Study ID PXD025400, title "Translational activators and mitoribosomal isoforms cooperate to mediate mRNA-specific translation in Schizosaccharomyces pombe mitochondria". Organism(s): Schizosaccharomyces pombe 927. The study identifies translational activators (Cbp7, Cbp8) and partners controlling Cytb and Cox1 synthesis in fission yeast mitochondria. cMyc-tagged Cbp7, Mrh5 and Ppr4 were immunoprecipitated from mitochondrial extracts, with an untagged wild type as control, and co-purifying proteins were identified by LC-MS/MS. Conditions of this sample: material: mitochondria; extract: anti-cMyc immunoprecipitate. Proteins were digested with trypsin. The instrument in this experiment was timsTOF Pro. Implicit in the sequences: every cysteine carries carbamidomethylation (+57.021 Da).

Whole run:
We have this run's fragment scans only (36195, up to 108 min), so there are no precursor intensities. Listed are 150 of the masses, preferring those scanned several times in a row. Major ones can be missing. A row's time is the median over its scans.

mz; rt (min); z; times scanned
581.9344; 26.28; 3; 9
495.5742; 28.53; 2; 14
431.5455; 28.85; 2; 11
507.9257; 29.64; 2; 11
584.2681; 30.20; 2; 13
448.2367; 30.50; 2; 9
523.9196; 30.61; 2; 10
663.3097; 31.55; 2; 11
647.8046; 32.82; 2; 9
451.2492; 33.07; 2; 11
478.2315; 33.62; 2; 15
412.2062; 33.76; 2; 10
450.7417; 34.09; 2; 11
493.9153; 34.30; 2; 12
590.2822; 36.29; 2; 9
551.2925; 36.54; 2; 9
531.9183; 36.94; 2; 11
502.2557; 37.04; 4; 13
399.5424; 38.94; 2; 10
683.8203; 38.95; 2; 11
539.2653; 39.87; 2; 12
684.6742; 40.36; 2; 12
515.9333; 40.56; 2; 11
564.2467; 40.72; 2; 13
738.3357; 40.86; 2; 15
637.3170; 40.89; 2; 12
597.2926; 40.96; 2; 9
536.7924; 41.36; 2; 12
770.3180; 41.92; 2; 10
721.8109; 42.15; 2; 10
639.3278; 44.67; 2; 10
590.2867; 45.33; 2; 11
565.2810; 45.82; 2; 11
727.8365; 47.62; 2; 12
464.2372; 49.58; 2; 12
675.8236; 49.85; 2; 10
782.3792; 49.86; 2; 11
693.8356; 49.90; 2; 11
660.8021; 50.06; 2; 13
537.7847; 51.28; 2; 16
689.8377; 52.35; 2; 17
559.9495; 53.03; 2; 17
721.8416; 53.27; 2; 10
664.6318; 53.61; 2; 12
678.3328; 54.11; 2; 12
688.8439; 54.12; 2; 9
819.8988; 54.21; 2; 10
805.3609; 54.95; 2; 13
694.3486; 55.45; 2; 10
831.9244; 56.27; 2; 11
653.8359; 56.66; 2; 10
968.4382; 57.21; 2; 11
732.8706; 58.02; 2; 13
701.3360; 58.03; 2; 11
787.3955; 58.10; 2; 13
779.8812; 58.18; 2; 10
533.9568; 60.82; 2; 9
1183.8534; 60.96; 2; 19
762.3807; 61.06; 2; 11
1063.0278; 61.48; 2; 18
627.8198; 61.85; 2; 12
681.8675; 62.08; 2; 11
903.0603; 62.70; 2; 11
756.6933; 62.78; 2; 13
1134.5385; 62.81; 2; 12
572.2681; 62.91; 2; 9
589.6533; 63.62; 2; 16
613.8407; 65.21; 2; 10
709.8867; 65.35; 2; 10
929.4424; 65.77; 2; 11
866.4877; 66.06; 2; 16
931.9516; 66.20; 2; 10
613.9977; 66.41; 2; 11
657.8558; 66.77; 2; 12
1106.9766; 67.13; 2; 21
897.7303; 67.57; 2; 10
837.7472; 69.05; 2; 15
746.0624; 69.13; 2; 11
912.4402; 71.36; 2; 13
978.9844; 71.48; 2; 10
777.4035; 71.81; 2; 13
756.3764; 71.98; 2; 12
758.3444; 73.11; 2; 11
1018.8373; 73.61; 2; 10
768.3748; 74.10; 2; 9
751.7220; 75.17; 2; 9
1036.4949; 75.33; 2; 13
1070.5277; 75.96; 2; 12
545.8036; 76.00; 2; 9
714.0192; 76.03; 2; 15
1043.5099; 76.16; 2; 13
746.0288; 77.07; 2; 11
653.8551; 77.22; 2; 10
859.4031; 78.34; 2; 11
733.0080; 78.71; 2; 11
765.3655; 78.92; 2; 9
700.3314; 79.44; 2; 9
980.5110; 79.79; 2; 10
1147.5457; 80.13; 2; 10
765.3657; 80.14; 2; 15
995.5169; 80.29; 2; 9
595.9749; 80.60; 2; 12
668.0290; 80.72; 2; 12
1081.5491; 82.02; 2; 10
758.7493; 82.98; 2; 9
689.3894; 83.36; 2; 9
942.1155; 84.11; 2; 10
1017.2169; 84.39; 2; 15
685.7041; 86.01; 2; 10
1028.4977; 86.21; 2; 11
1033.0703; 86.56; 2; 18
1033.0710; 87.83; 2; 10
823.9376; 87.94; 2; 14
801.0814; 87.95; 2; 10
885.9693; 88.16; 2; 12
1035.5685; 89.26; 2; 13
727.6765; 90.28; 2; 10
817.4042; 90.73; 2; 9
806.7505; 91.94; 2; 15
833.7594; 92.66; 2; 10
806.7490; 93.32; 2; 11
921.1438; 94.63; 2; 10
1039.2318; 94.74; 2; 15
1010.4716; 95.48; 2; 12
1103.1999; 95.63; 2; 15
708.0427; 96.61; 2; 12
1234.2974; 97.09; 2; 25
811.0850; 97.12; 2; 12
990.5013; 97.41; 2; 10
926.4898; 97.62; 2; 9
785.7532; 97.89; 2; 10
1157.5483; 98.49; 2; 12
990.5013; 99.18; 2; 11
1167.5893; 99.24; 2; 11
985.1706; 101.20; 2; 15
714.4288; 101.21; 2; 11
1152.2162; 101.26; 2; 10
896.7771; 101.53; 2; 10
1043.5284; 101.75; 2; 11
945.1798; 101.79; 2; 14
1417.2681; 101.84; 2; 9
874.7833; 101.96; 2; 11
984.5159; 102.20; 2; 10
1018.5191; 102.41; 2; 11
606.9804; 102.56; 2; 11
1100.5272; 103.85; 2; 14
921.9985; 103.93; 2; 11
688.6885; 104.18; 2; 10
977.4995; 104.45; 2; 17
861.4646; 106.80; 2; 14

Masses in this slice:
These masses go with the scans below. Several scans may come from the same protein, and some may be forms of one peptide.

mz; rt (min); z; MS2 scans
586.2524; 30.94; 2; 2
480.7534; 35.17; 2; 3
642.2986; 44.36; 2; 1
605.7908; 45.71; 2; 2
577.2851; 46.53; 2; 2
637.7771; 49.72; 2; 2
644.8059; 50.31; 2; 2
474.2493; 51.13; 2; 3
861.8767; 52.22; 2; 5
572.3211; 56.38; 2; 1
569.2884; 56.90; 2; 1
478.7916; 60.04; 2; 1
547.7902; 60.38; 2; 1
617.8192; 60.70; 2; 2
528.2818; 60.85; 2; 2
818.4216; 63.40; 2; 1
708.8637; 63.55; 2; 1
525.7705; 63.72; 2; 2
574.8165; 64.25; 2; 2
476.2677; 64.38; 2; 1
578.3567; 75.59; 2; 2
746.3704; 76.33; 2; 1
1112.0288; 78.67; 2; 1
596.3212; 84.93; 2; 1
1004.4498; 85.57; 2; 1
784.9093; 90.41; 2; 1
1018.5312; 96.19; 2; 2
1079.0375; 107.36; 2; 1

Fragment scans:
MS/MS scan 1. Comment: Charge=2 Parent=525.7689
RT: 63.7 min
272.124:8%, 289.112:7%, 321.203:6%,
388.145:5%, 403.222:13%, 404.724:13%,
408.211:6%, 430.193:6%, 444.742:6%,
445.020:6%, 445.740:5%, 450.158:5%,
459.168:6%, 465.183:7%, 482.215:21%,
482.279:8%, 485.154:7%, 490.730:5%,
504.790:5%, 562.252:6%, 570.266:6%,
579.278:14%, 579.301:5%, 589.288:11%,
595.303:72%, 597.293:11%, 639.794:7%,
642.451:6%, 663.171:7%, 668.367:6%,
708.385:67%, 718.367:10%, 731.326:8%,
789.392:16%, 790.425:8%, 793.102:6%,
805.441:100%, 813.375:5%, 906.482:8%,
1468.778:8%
Likeliest peptide: SGTPILCFR
Probability correct: 90%
Peak assignments: {"482.215": "y3+", "595.303": "y4+", "708.385": "y5+", "805.441": "y6+", "403.222": "y6++", "906.482": "y7+", "465.183": "y3-NH3+", "444.742": "y7-H2O++"}

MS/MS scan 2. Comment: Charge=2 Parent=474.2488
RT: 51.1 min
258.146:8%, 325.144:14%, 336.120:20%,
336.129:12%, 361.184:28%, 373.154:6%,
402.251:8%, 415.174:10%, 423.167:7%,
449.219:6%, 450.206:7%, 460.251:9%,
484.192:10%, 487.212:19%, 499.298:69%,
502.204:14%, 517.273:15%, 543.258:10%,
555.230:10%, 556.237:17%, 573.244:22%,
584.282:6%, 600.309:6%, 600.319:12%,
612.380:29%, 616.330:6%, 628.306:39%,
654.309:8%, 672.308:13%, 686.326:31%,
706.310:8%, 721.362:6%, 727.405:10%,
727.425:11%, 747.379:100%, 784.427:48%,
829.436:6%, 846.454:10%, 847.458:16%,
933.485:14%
Likeliest peptide: YGDLPLNR
Probability correct: 99%
Peak assignments: {"402.251": "y3+", "499.298": "y4+", "612.380": "y5+", "727.405": "y6+", "784.427": "y7+", "336.120": "b3+"}

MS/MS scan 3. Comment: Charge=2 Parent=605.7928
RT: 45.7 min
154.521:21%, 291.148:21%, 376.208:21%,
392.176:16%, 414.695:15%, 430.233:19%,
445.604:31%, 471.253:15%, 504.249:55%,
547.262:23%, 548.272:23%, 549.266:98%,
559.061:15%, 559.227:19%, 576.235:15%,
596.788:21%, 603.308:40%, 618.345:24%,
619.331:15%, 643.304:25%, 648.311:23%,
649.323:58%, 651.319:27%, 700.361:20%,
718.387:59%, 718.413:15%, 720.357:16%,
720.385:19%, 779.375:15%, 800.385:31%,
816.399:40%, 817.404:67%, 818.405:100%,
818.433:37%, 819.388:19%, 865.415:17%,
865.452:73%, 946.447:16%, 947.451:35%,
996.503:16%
Likeliest peptide: ESEFTLQSNR
Probability correct: 90%
Peak assignments: {"504.249": "y4+", "718.387": "y6+", "865.452": "y7+", "700.361": "y6-H2O+", "576.235": "b5-H2O+", "596.788": "parent-H2O++"}

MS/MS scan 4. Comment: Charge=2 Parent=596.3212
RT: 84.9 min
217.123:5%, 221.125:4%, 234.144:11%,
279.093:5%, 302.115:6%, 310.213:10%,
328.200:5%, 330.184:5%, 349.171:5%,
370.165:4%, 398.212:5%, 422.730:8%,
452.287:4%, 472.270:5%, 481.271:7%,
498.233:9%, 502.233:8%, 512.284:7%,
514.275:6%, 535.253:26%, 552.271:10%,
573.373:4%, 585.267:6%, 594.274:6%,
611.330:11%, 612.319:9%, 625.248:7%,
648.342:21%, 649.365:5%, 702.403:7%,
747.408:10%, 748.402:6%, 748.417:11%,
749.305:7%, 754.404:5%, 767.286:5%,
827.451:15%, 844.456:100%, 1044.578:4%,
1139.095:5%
Likeliest peptide: FTVPVLWDSK
Probability correct: 99%
Peak assignments: {"234.144": "y2+", "349.171": "y3+", "535.253": "y4+", "648.342": "y5+", "747.408": "y6+", "844.456": "y7+", "422.730": "y7++", "472.270": "y8++", "1044.578": "y9+", "514.275": "y9-NH3++", "330.184": "b3-H2O+", "221.125": "a2+", "302.115": "int(WD)", "310.213": "int(PVL)", "502.233": "int(LWDS)"}

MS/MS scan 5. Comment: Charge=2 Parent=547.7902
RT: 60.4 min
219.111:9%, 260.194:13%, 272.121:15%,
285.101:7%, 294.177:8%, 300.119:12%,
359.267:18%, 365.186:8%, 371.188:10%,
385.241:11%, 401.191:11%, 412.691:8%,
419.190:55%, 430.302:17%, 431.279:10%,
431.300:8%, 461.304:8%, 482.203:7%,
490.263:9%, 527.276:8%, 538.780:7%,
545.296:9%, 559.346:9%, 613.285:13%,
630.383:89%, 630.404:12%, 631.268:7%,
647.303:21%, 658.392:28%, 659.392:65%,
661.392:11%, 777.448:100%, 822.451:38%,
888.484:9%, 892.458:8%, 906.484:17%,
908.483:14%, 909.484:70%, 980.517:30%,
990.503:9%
Likeliest peptide: STEFAEAVLK
Probability correct: 99%
Peak assignments: {"260.194": "y2+", "359.267": "y3+", "430.302": "y4+", "559.346": "y5+", "630.383": "y6+", "777.448": "y7+", "906.484": "y8+", "888.484": "y8-H2O+", "990.503": "y9-NH3+", "300.119": "b3-H2O+", "538.780": "parent-H2O++", "419.190": "int(FAEA)"}

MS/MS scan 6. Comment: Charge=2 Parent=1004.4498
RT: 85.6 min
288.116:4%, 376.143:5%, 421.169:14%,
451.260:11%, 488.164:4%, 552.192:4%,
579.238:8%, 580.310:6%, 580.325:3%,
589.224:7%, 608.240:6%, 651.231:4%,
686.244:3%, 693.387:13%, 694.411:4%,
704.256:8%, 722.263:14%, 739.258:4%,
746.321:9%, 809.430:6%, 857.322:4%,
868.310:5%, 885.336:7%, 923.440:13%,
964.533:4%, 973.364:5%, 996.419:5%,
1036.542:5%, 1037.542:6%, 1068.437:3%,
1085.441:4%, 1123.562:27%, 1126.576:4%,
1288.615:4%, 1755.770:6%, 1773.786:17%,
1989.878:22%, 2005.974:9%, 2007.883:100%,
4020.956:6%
Likeliest peptide: FSGEGEDYSLDDLEYLR
Probability correct: 99%
Peak assignments: {"451.260": "y3+", "580.310": "y4+", "693.387": "y5+", "923.440": "y7+", "1036.542": "y8+", "1123.562": "y9+", "1773.786": "y15+", "421.169": "b4+", "722.263": "b7+", "885.336": "b8+", "1085.441": "b10+", "1755.770": "y15-H2O+", "589.224": "b6-H2O+", "704.256": "b7-H2O+", "2007.883": "parent+", "1037.542": "y8+ 13C"}

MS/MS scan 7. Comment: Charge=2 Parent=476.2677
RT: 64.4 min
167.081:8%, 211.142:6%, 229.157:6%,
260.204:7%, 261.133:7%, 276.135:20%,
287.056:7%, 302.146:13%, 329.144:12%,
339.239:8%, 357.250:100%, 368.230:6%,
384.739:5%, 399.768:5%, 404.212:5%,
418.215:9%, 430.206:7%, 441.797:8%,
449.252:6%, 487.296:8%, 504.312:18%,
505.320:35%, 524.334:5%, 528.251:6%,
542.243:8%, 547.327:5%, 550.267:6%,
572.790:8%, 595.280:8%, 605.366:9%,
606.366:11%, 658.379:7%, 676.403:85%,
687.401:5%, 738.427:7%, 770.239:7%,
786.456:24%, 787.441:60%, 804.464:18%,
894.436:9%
Likeliest peptide: FQATFPLK
Probability correct: 99%
Peak assignments: {"357.250": "y3+", "504.312": "y4+", "605.366": "y5+", "676.403": "y6+", "804.464": "y7+", "276.135": "b2+", "595.280": "b5+", "339.239": "y3-H2O+", "487.296": "y4-NH3+", "786.456": "y7-H2O+", "787.441": "y7-NH3+", "430.206": "b4-H2O+", "211.142": "int(PL)"}

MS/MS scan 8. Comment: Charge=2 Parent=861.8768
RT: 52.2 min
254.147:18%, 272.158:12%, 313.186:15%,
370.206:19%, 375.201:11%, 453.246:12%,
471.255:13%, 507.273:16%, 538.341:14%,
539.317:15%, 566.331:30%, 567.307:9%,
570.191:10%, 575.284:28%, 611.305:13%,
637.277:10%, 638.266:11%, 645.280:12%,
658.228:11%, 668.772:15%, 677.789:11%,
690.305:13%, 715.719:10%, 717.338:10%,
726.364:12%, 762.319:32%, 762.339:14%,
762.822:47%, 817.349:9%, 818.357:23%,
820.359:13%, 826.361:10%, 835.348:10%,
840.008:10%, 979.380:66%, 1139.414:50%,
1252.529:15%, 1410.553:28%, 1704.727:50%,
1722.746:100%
Likeliest peptide: AQLGTLCCEDAEEAR
Probability correct: 99%
Peak assignments: {"375.201": "y3+", "575.284": "y5+", "690.305": "y6+", "979.380": "y8+", "1139.414": "y9+", "1410.553": "y12+", "762.319": "y13++", "826.361": "y14++", "313.186": "b3+", "370.206": "b4+", "471.255": "b5+", "668.772": "y11-NH3++", "817.349": "y14-H2O++", "453.246": "b5-H2O+", "566.331": "b6-H2O+", "567.307": "b6-NH3+", "726.364": "b7-H2O+", "1722.746": "parent+", "272.158": "int(LGT)", "762.822": "y13++ 13C"}

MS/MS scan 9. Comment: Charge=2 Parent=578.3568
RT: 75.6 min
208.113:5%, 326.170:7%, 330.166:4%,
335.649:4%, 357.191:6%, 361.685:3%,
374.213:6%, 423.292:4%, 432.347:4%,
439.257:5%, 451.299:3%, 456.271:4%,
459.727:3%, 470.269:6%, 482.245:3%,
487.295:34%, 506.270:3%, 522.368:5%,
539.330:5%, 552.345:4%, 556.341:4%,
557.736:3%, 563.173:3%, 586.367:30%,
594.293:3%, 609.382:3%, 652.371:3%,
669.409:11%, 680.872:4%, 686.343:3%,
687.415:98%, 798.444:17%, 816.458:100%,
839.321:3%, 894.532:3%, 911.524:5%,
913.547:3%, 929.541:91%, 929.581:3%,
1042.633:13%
Likeliest peptide: ILIETVLAQR
Probability correct: 99%
Peak assignments: {"374.213": "y3+", "487.295": "y4+", "586.367": "y5+", "687.415": "y6+", "816.458": "y7+", "929.541": "y8+", "1042.633": "y9+", "669.409": "b6+", "357.191": "y3-NH3+", "470.269": "y4-NH3+", "798.444": "y7-H2O+", "911.524": "y8-H2O+", "456.271": "y8-H2O++", "451.299": "b4-H2O+", "552.345": "b5-H2O+", "330.166": "int(ETV)"}

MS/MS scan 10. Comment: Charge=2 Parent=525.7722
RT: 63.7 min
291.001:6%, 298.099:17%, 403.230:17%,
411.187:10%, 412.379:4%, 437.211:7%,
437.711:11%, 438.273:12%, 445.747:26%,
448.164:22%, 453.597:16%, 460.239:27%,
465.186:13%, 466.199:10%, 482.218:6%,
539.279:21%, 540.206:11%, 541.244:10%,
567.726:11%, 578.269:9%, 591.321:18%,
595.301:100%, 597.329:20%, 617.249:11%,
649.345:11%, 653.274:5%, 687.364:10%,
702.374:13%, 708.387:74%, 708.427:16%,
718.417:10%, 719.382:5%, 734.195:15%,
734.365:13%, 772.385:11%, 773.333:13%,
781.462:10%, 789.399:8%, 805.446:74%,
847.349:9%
The same precursor as scan 1 and at about the same time. Shared peaks include that scan's y3+, y4+, y5+, y6+ and y6++.
Likeliest peptide: SGTPILCFR
Probability correct: 98%
Peak assignments: {"482.218": "y3+", "595.301": "y4+", "708.387": "y5+", "805.446": "y6+", "403.230": "y6++", "465.186": "y3-NH3+", "578.269": "y4-NH3+"}

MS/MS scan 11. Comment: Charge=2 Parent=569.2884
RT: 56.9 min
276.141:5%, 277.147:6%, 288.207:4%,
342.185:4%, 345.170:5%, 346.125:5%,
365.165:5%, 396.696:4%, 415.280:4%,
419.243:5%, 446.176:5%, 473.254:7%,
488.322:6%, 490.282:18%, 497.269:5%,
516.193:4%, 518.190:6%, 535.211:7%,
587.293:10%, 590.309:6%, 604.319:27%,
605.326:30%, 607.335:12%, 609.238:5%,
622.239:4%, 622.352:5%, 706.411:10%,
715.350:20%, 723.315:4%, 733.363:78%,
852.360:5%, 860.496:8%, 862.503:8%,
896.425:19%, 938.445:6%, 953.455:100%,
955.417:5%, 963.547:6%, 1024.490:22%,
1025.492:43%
Likeliest peptide: LAGYENAMLR
Probability correct: 99%
Peak assignments: {"288.207": "y2+", "419.243": "y3+", "490.282": "y4+", "604.319": "y5+", "733.363": "y6+", "896.425": "y7+", "953.455": "y8+", "1024.490": "y9+", "473.254": "y4-NH3+", "587.293": "y5-NH3+", "715.350": "y6-H2O+"}

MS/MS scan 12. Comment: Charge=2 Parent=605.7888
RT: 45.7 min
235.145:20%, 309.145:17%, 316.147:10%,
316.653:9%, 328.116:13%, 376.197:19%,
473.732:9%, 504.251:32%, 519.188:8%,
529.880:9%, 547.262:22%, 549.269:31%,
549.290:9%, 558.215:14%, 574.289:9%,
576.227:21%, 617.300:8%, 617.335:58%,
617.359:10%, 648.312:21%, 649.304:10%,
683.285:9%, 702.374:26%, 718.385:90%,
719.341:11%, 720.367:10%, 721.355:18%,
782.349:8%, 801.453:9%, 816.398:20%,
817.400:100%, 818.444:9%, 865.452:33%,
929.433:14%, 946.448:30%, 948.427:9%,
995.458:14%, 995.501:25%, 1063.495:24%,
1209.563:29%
The same precursor as scan 3 and at about the same time. The peaks in common include that scan's y4+, y6+ and y7+.
Likeliest peptide: ESEFTLQSNR
Probability correct: 99%
Peak assignments: {"376.197": "y3+", "504.251": "y4+", "617.335": "y5+", "718.385": "y6+", "865.452": "y7+", "328.116": "b3-H2O+", "576.227": "b5-H2O+"}

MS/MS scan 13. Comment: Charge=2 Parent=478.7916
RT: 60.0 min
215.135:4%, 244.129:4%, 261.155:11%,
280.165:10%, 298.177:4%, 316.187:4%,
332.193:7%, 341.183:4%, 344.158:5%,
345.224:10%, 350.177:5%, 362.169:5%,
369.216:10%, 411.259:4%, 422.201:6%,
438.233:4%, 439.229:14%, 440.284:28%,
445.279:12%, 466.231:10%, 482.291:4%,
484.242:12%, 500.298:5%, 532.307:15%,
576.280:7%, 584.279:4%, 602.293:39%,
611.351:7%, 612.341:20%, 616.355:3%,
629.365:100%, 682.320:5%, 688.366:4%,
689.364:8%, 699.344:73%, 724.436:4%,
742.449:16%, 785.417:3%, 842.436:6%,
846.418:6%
Likeliest peptide: TLIPSLANK
Probability correct: 99%
Peak assignments: {"261.155": "y2+", "332.193": "y3+", "445.279": "y4+", "532.307": "y5+", "629.365": "y6+", "742.449": "y7+", "215.135": "b2+", "244.129": "y2-NH3+", "611.351": "y6-H2O+", "612.341": "y6-NH3+", "724.436": "y7-H2O+", "280.165": "int(IPS-H2O)", "298.177": "int(IPS)", "369.216": "int(PSLA)", "411.259": "int(LIPS)"}

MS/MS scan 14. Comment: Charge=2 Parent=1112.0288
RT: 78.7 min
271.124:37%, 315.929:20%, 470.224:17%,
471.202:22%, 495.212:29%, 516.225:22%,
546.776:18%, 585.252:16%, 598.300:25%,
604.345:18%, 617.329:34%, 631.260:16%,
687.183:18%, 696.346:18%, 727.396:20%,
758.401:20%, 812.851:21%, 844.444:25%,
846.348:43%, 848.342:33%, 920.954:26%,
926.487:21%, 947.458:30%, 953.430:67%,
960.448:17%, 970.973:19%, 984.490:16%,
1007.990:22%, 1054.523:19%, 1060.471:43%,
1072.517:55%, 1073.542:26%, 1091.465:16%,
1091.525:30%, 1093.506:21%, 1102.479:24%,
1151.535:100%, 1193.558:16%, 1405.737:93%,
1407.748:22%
Likeliest peptide: AEDISSNELLPTPEEYPYR
Probability correct: 90%
Peak assignments: {"598.300": "y4+", "953.430": "y7+", "1151.535": "y9+", "516.225": "b5+", "846.348": "b8+", "1072.517": "b10+", "585.252": "b6-H2O+"}

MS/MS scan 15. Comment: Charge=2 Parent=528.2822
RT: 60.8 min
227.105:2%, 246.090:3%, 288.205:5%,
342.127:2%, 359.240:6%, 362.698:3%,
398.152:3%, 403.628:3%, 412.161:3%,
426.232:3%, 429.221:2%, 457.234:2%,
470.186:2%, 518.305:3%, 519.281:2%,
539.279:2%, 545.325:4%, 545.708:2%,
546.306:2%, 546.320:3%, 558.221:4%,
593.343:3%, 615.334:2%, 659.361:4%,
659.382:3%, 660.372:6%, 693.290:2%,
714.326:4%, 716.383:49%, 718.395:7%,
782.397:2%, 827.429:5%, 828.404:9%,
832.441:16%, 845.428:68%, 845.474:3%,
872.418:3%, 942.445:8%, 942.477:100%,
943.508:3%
Likeliest peptide: LPEGNWALR
Probability correct: 99%
Peak assignments: {"288.205": "y2+", "359.240": "y3+", "545.325": "y4+", "659.361": "y5+", "716.383": "y6+", "845.428": "y7+", "942.477": "y8+", "828.404": "y7-NH3+", "519.281": "parent-H2O++"}

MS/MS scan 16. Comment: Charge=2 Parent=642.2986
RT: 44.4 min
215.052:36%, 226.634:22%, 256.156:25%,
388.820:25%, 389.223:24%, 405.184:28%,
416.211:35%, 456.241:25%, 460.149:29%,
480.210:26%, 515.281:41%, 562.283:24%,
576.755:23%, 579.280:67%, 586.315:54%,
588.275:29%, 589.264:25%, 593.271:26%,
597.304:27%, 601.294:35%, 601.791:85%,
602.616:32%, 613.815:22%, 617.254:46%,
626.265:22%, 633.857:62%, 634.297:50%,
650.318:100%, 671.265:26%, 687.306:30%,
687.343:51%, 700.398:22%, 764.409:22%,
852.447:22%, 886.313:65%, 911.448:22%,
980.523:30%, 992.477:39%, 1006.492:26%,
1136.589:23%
Likeliest peptide: QYDNLAVGEM[+15.9949]K
Probability correct: 90%
Peak assignments: {"480.210": "y4+", "579.280": "y5+", "650.318": "y6+", "992.477": "y9+", "405.184": "y3-H2O+", "416.211": "y4-CH4SO+", "515.281": "y5-CH4SO+", "586.315": "y6-CH4SO+", "617.254": "b5-NH3+", "687.306": "b6-H2O+"}

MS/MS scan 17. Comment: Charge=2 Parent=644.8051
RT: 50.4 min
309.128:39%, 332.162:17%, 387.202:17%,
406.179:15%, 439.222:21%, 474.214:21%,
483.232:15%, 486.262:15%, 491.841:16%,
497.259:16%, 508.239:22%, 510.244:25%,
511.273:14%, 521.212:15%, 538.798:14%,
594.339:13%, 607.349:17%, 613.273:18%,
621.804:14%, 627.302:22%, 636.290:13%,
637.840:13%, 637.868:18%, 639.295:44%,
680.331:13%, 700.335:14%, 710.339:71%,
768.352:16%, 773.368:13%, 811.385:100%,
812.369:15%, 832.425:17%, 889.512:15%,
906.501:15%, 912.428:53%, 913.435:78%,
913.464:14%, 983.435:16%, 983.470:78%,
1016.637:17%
Likeliest peptide: TGFATTAEAYEK
Probability correct: 99%
Peak assignments: {"439.222": "y3+", "639.295": "y5+", "710.339": "y6+", "811.385": "y7+", "912.428": "y8+", "983.470": "y9+", "483.232": "y9-H2O++", "636.290": "parent-NH3++"}

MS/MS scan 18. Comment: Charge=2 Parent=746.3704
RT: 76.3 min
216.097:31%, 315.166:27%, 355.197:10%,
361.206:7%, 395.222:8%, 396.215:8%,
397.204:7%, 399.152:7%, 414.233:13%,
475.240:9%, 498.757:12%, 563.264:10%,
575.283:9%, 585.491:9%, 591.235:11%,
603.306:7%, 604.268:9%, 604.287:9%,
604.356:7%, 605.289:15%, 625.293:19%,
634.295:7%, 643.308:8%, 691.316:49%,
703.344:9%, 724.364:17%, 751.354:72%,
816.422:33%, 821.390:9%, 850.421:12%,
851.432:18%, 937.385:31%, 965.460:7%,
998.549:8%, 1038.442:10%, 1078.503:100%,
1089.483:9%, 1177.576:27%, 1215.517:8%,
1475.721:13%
Likeliest peptide: TNVVNNVFENWR
Probability correct: 99%
Peak assignments: {"475.240": "y3+", "604.287": "y4+", "751.354": "y5+", "850.421": "y6+", "1078.503": "y8+", "1177.576": "y9+", "216.097": "b2+", "315.166": "b3+", "414.233": "b4+", "397.204": "b4-NH3+", "625.293": "b6-NH3+", "724.364": "b7-NH3+"}

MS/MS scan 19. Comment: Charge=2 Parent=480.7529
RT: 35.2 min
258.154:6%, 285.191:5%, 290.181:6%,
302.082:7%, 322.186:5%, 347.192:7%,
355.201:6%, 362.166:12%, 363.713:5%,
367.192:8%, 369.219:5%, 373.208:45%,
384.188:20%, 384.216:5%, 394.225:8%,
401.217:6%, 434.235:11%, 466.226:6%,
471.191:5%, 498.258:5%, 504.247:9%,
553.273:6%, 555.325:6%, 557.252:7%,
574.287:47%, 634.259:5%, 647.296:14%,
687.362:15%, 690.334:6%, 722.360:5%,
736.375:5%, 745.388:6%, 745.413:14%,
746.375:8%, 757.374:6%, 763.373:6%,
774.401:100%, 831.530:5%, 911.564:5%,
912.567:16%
Likeliest peptide: SVSISNPEK
Probability correct: 99%
Peak assignments: {"373.208": "y3+", "574.287": "y5+", "687.362": "y6+", "774.401": "y7+", "355.201": "y3-H2O+", "557.252": "y5-NH3+", "757.374": "y7-NH3+", "369.219": "b4-H2O+"}

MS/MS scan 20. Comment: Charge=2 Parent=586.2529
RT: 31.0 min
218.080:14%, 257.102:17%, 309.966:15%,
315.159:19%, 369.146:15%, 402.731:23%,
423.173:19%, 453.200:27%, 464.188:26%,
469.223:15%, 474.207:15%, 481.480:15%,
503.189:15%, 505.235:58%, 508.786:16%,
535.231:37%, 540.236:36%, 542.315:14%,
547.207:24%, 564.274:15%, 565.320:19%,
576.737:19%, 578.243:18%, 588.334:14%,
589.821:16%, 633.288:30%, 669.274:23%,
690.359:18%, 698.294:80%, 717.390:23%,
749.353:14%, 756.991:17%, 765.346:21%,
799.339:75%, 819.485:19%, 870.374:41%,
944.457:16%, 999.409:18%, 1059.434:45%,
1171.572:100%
Likeliest peptide: TAEATYACER
Probability correct: 99%
Peak assignments: {"464.188": "y3+", "535.231": "y4+", "698.294": "y5+", "799.339": "y6+", "870.374": "y7+", "999.409": "y8+"}

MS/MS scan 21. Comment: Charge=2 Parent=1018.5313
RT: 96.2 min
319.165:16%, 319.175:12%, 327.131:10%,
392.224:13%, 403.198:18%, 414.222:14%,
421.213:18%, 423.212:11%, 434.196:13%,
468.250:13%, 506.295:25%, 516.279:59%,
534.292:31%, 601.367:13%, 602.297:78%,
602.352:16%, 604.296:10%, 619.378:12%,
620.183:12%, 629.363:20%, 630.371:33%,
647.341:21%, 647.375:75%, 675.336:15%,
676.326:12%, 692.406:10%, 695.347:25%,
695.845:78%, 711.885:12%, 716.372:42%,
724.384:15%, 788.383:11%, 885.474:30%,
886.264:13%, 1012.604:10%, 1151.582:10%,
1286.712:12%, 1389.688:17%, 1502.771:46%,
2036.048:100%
Likeliest peptide: GYVTLLPM[+15.9949]M[+15.9949]LGLLPADSGR
Probability correct: 90%
Peak assignments: {"319.175": "y3+", "434.196": "y4+", "602.297": "y6+", "885.474": "y9+", "1389.688": "y13+", "695.347": "y13++", "1502.771": "y14+", "421.213": "b4+", "534.292": "b5+", "647.375": "b6+", "1151.582": "b10+", "403.198": "b4-H2O+", "516.279": "b5-H2O+", "629.363": "b6-H2O+", "506.295": "a5+", "619.378": "a6+", "2036.048": "parent+"}

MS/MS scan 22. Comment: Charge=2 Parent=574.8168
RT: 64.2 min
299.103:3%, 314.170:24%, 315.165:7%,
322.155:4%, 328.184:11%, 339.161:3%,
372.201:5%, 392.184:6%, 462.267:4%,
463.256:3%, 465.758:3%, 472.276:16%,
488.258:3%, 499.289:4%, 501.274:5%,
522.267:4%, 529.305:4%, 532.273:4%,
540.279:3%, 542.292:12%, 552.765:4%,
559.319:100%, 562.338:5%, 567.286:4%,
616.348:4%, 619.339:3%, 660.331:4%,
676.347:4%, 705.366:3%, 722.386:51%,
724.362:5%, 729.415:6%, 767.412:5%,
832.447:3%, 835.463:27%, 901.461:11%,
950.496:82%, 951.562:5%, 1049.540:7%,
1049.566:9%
Likeliest peptide: VVDLYPSSLR
Probability correct: 99%
Peak assignments: {"462.267": "y4+", "559.319": "y5+", "722.386": "y6+", "835.463": "y7+", "950.496": "y8+", "1049.566": "y9+", "314.170": "b3+", "542.292": "y5-NH3+", "705.366": "y6-NH3+", "392.184": "int(DLY)"}

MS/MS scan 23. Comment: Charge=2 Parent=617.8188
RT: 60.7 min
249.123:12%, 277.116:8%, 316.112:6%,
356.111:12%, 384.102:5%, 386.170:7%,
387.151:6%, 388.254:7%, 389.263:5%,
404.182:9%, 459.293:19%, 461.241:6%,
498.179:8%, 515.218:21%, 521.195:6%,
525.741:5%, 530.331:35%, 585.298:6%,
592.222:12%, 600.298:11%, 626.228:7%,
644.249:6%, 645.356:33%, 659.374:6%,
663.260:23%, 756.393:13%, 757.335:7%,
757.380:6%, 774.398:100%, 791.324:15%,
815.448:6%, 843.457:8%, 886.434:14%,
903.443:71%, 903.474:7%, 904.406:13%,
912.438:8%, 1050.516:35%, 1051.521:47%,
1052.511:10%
Likeliest peptide: AIFEEDAAQLK
Probability correct: 99%
Peak assignments: {"388.254": "y3+", "459.293": "y4+", "530.331": "y5+", "645.356": "y6+", "774.398": "y7+", "903.443": "y8+", "1050.516": "y9+", "461.241": "b4+", "756.393": "y7-H2O+", "757.380": "y7-NH3+", "249.123": "int(FE-CO)", "277.116": "int(FE)", "316.112": "int(EDA)", "386.170": "int(DAAQ)", "387.151": "int(EDAA)"}

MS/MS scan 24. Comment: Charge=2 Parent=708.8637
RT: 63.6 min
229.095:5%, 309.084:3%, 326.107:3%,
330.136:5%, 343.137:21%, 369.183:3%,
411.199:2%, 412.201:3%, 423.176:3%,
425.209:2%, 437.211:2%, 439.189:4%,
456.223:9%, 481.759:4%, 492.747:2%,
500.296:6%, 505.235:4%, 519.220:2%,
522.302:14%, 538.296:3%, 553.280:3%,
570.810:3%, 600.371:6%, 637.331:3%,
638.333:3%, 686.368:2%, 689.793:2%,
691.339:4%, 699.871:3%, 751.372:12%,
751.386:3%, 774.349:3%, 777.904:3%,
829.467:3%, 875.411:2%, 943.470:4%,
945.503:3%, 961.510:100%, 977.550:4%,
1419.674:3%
Likeliest peptide: NNNIPINDAYLR
Probability correct: 99%
Peak assignments: {"522.302": "y4+", "637.331": "y5+", "751.372": "y6+", "961.510": "y8+", "229.095": "b2+", "343.137": "b3+", "456.223": "b4+", "553.280": "b5+", "326.107": "b3-NH3+", "439.189": "b4-NH3+", "699.871": "parent-H2O++"}

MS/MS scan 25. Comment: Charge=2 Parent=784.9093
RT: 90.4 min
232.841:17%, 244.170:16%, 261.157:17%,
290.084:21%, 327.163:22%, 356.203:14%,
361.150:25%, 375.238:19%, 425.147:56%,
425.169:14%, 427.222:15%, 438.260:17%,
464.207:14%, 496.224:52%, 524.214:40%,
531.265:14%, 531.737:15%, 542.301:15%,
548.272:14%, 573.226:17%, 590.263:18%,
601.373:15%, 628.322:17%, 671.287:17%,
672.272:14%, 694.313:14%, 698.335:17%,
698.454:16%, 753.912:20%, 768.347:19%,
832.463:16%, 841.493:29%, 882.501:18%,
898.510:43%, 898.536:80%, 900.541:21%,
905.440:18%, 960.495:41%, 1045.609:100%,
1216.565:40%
Likeliest peptide: YM[+15.9949]NVFPLSNLLNK
Probability correct: 99%
Peak assignments: {"261.157": "y2+", "601.373": "y5+", "898.536": "y8+", "1045.609": "y9+", "425.147": "b3+", "524.214": "b4+", "671.287": "b5+", "768.347": "b6+", "361.150": "b3-CH4SO+", "496.224": "a4+"}

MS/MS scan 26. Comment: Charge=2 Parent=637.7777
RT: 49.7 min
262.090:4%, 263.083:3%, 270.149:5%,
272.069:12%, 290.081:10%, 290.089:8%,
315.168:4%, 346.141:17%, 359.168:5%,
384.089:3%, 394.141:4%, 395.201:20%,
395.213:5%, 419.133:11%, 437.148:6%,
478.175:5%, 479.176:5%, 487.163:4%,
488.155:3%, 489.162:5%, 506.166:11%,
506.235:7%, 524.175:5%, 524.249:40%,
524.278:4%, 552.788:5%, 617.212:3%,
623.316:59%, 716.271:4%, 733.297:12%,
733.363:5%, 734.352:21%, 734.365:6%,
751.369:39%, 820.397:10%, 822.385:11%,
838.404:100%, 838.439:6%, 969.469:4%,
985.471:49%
Likeliest peptide: ECFSQVEGYR
Probability correct: 99%
Peak assignments: {"395.201": "y3+", "524.249": "y4+", "623.316": "y5+", "751.369": "y6+", "838.404": "y7+", "985.471": "y8+", "290.081": "b2+", "437.148": "b3+", "524.175": "b4+", "506.235": "y4-H2O+", "733.363": "y6-H2O+", "734.352": "y6-NH3+", "820.397": "y7-H2O+", "272.069": "b2-H2O+", "419.133": "b3-H2O+", "506.166": "b4-H2O+", "733.297": "b6-H2O+", "262.090": "a2+", "315.168": "int(SQV)"}

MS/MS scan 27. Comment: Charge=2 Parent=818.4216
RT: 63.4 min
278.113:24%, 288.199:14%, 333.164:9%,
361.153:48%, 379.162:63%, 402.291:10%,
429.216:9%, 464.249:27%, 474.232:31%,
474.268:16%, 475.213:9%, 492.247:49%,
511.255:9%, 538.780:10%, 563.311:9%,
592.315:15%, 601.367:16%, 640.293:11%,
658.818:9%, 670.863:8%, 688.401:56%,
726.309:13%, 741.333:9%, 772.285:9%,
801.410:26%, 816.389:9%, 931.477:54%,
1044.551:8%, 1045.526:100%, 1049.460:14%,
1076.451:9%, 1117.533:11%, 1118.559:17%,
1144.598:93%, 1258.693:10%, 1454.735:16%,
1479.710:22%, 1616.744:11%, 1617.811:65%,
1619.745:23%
Likeliest peptide: YNTIVNNESAEIIR
Probability correct: 99%
Peak assignments: {"288.199": "y2+", "601.367": "y5+", "688.401": "y6+", "931.477": "y8+", "1045.526": "y9+", "1144.598": "y10+", "278.113": "b2+", "379.162": "b3+", "492.247": "b4+", "670.863": "y12-H2O++", "361.153": "b3-H2O+", "474.232": "b4-H2O+", "475.213": "b4-NH3+", "464.249": "a4+"}

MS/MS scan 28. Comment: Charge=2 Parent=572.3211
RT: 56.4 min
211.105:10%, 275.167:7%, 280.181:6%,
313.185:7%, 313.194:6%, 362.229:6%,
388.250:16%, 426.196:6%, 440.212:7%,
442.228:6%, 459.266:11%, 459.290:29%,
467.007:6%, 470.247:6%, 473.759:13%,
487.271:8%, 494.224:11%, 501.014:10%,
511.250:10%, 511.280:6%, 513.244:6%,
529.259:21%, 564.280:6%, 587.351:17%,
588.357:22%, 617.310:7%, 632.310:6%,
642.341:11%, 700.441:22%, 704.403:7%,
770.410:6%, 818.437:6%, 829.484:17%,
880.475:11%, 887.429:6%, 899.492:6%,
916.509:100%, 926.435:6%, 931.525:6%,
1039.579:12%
Likeliest peptide: NISELQALQK
Probability correct: 99%
Peak assignments: {"275.167": "y2+", "388.250": "y3+", "459.290": "y4+", "587.351": "y5+", "700.441": "y6+", "829.484": "y7+", "916.509": "y8+", "899.492": "y8-NH3+", "211.105": "b2-NH3+", "426.196": "b4-H2O+", "313.185": "int(LQA)", "442.228": "int(ELQA)"}

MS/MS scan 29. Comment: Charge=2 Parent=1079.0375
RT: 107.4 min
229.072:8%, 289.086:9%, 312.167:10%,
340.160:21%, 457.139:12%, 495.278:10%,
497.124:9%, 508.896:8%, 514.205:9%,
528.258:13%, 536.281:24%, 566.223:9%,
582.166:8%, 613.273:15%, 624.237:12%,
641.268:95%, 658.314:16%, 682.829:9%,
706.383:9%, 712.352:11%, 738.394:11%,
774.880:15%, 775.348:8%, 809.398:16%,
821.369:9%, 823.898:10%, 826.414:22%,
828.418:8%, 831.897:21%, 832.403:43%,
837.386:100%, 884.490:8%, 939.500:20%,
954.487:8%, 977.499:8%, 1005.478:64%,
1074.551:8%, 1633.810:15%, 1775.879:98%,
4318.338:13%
Likeliest peptide: WDPNQPVPAPFDLANLLSY
Probability correct: 90%
Peak assignments: {"495.278": "y4+", "641.268": "b5+", "837.386": "b7+", "1005.478": "b9+", "1775.879": "b16+", "624.237": "b5-NH3+", "613.273": "a5+", "809.398": "a7+", "340.160": "int(PNQ)", "536.281": "int(PNQPV)", "658.314": "int(PFDLAN)"}

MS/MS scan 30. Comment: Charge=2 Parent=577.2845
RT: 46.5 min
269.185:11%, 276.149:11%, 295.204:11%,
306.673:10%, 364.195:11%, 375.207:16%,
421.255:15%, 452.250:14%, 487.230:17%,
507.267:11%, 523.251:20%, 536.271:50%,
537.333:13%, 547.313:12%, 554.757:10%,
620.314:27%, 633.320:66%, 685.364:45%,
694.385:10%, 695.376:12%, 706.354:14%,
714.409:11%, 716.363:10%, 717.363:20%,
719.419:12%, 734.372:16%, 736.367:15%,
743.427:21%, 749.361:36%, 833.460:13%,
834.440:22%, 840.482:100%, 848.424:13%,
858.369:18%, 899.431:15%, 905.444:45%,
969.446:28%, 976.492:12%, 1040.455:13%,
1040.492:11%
Compared with scan 11, the neutral mass is about 15.99 Da heavier. Moved by the same mass: scan 11's y5+ to 620.314, y6+ to 749.361, y8+ to 969.446, y9+ to 1040.492.
Likeliest peptide: LAGYENAM[+15.9949]LR
Probability correct: 90%
Peak assignments: {"620.314": "y5+", "749.361": "y6+", "969.446": "y8+", "1040.492": "y9+", "685.364": "y6-CH4SO+", "848.424": "y7-CH4SO+", "905.444": "y8-CH4SO+"}

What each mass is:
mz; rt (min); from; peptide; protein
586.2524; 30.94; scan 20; TAEATYACER; rpb4
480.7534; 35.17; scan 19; SVSISNPEK; SPAC6G10.09
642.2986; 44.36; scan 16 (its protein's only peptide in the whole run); QYDNLAVGEM[+15.9949]K; tom5 (rests on one peptide)
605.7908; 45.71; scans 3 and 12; ESEFTLQSNR; SPBC106.19
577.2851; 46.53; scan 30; LAGYENAM[+15.9949]LR; SPAC6G10.09
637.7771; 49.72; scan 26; ECFSQVEGYR; SPAC6G10.09
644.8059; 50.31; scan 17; TGFATTAEAYEK; gto2
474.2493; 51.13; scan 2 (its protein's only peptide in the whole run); YGDLPLNR; dps1 (rests on one peptide)
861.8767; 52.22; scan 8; AQLGTLCCEDAEEAR; rpb4
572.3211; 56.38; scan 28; NISELQALQK; SPBC106.19
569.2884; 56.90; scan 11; LAGYENAMLR; SPAC6G10.09
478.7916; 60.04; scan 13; TLIPSLANK; rpb4
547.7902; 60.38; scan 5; STEFAEAVLK; SPBC106.19
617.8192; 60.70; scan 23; AIFEEDAAQLK; rpb4
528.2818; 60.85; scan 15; LPEGNWALR; SPAC6G10.09
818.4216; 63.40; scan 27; YNTIVNNESAEIIR; gto2
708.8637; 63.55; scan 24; NNNIPINDAYLR; SPBC106.19
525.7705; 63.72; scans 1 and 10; SGTPILCFR; SPAC2F7.07c
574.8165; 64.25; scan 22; VVDLYPSSLR; gto2
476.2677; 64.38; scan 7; FQATFPLK; SPAC6G10.09
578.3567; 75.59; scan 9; ILIETVLAQR; rpb4
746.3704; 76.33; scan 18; TNVVNNVFENWR; SPAC6G10.09
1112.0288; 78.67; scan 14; AEDISSNELLPTPEEYPYR; SPAC2F7.07c
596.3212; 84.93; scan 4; FTVPVLWDSK; gto2
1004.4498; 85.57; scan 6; FSGEGEDYSLDDLEYLR; SPAC6G10.09
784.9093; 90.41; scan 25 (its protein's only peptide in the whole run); YM[+15.9949]NVFPLSNLLNK; SPAC15A10.06 (rests on one peptide)
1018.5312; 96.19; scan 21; GYVTLLPM[+15.9949]M[+15.9949]LGLLPADSGR; SPAC6G10.09
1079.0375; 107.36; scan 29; WDPNQPVPAPFDLANLLSY; SPAC2F7.07c

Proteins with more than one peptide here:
- Scans 1, 10, 14 and 29: 3 peptides of Uncharacterized protein C2F7.07c (SPAC2F7.07c, Q09698). These scans cover residues 242-260, 403-411 and 589-607 of its 607 residues.
- Scans 3, 5, 12, 24 and 28: 4 peptides of Uncharacterized protein C106.19 (SPBC106.19, Q10340). These scans cover residues 36-45, 280-291 and 408-427 of its 515 residues.
- Scans 4, 17, 22 and 27: 4 peptides of Glutathione S-transferase omega-like 2 (gto2, O94524). These scans cover residues 116-139, 156-165 and 186-197 of its 313 residues.
- Scans 6, 7, 11, 15, 18, 19, 21, 26 and 30: 8 peptides of Probable mannosyl-oligosaccharide glucosidase (SPAC6G10.09, O14255). These scans cover residues 125-133, 317-324, 498-523, 556-565, 624-633, 665-683 and 760-771 of its 808 residues.
- Scans 8, 9, 13, 20 and 23: 5 peptides of DNA-directed RNA polymerase II subunit rpb4 (rpb4, O74825). These scans cover residues 4-14, 32-41, 70-79 and 91-114 of its 135 residues.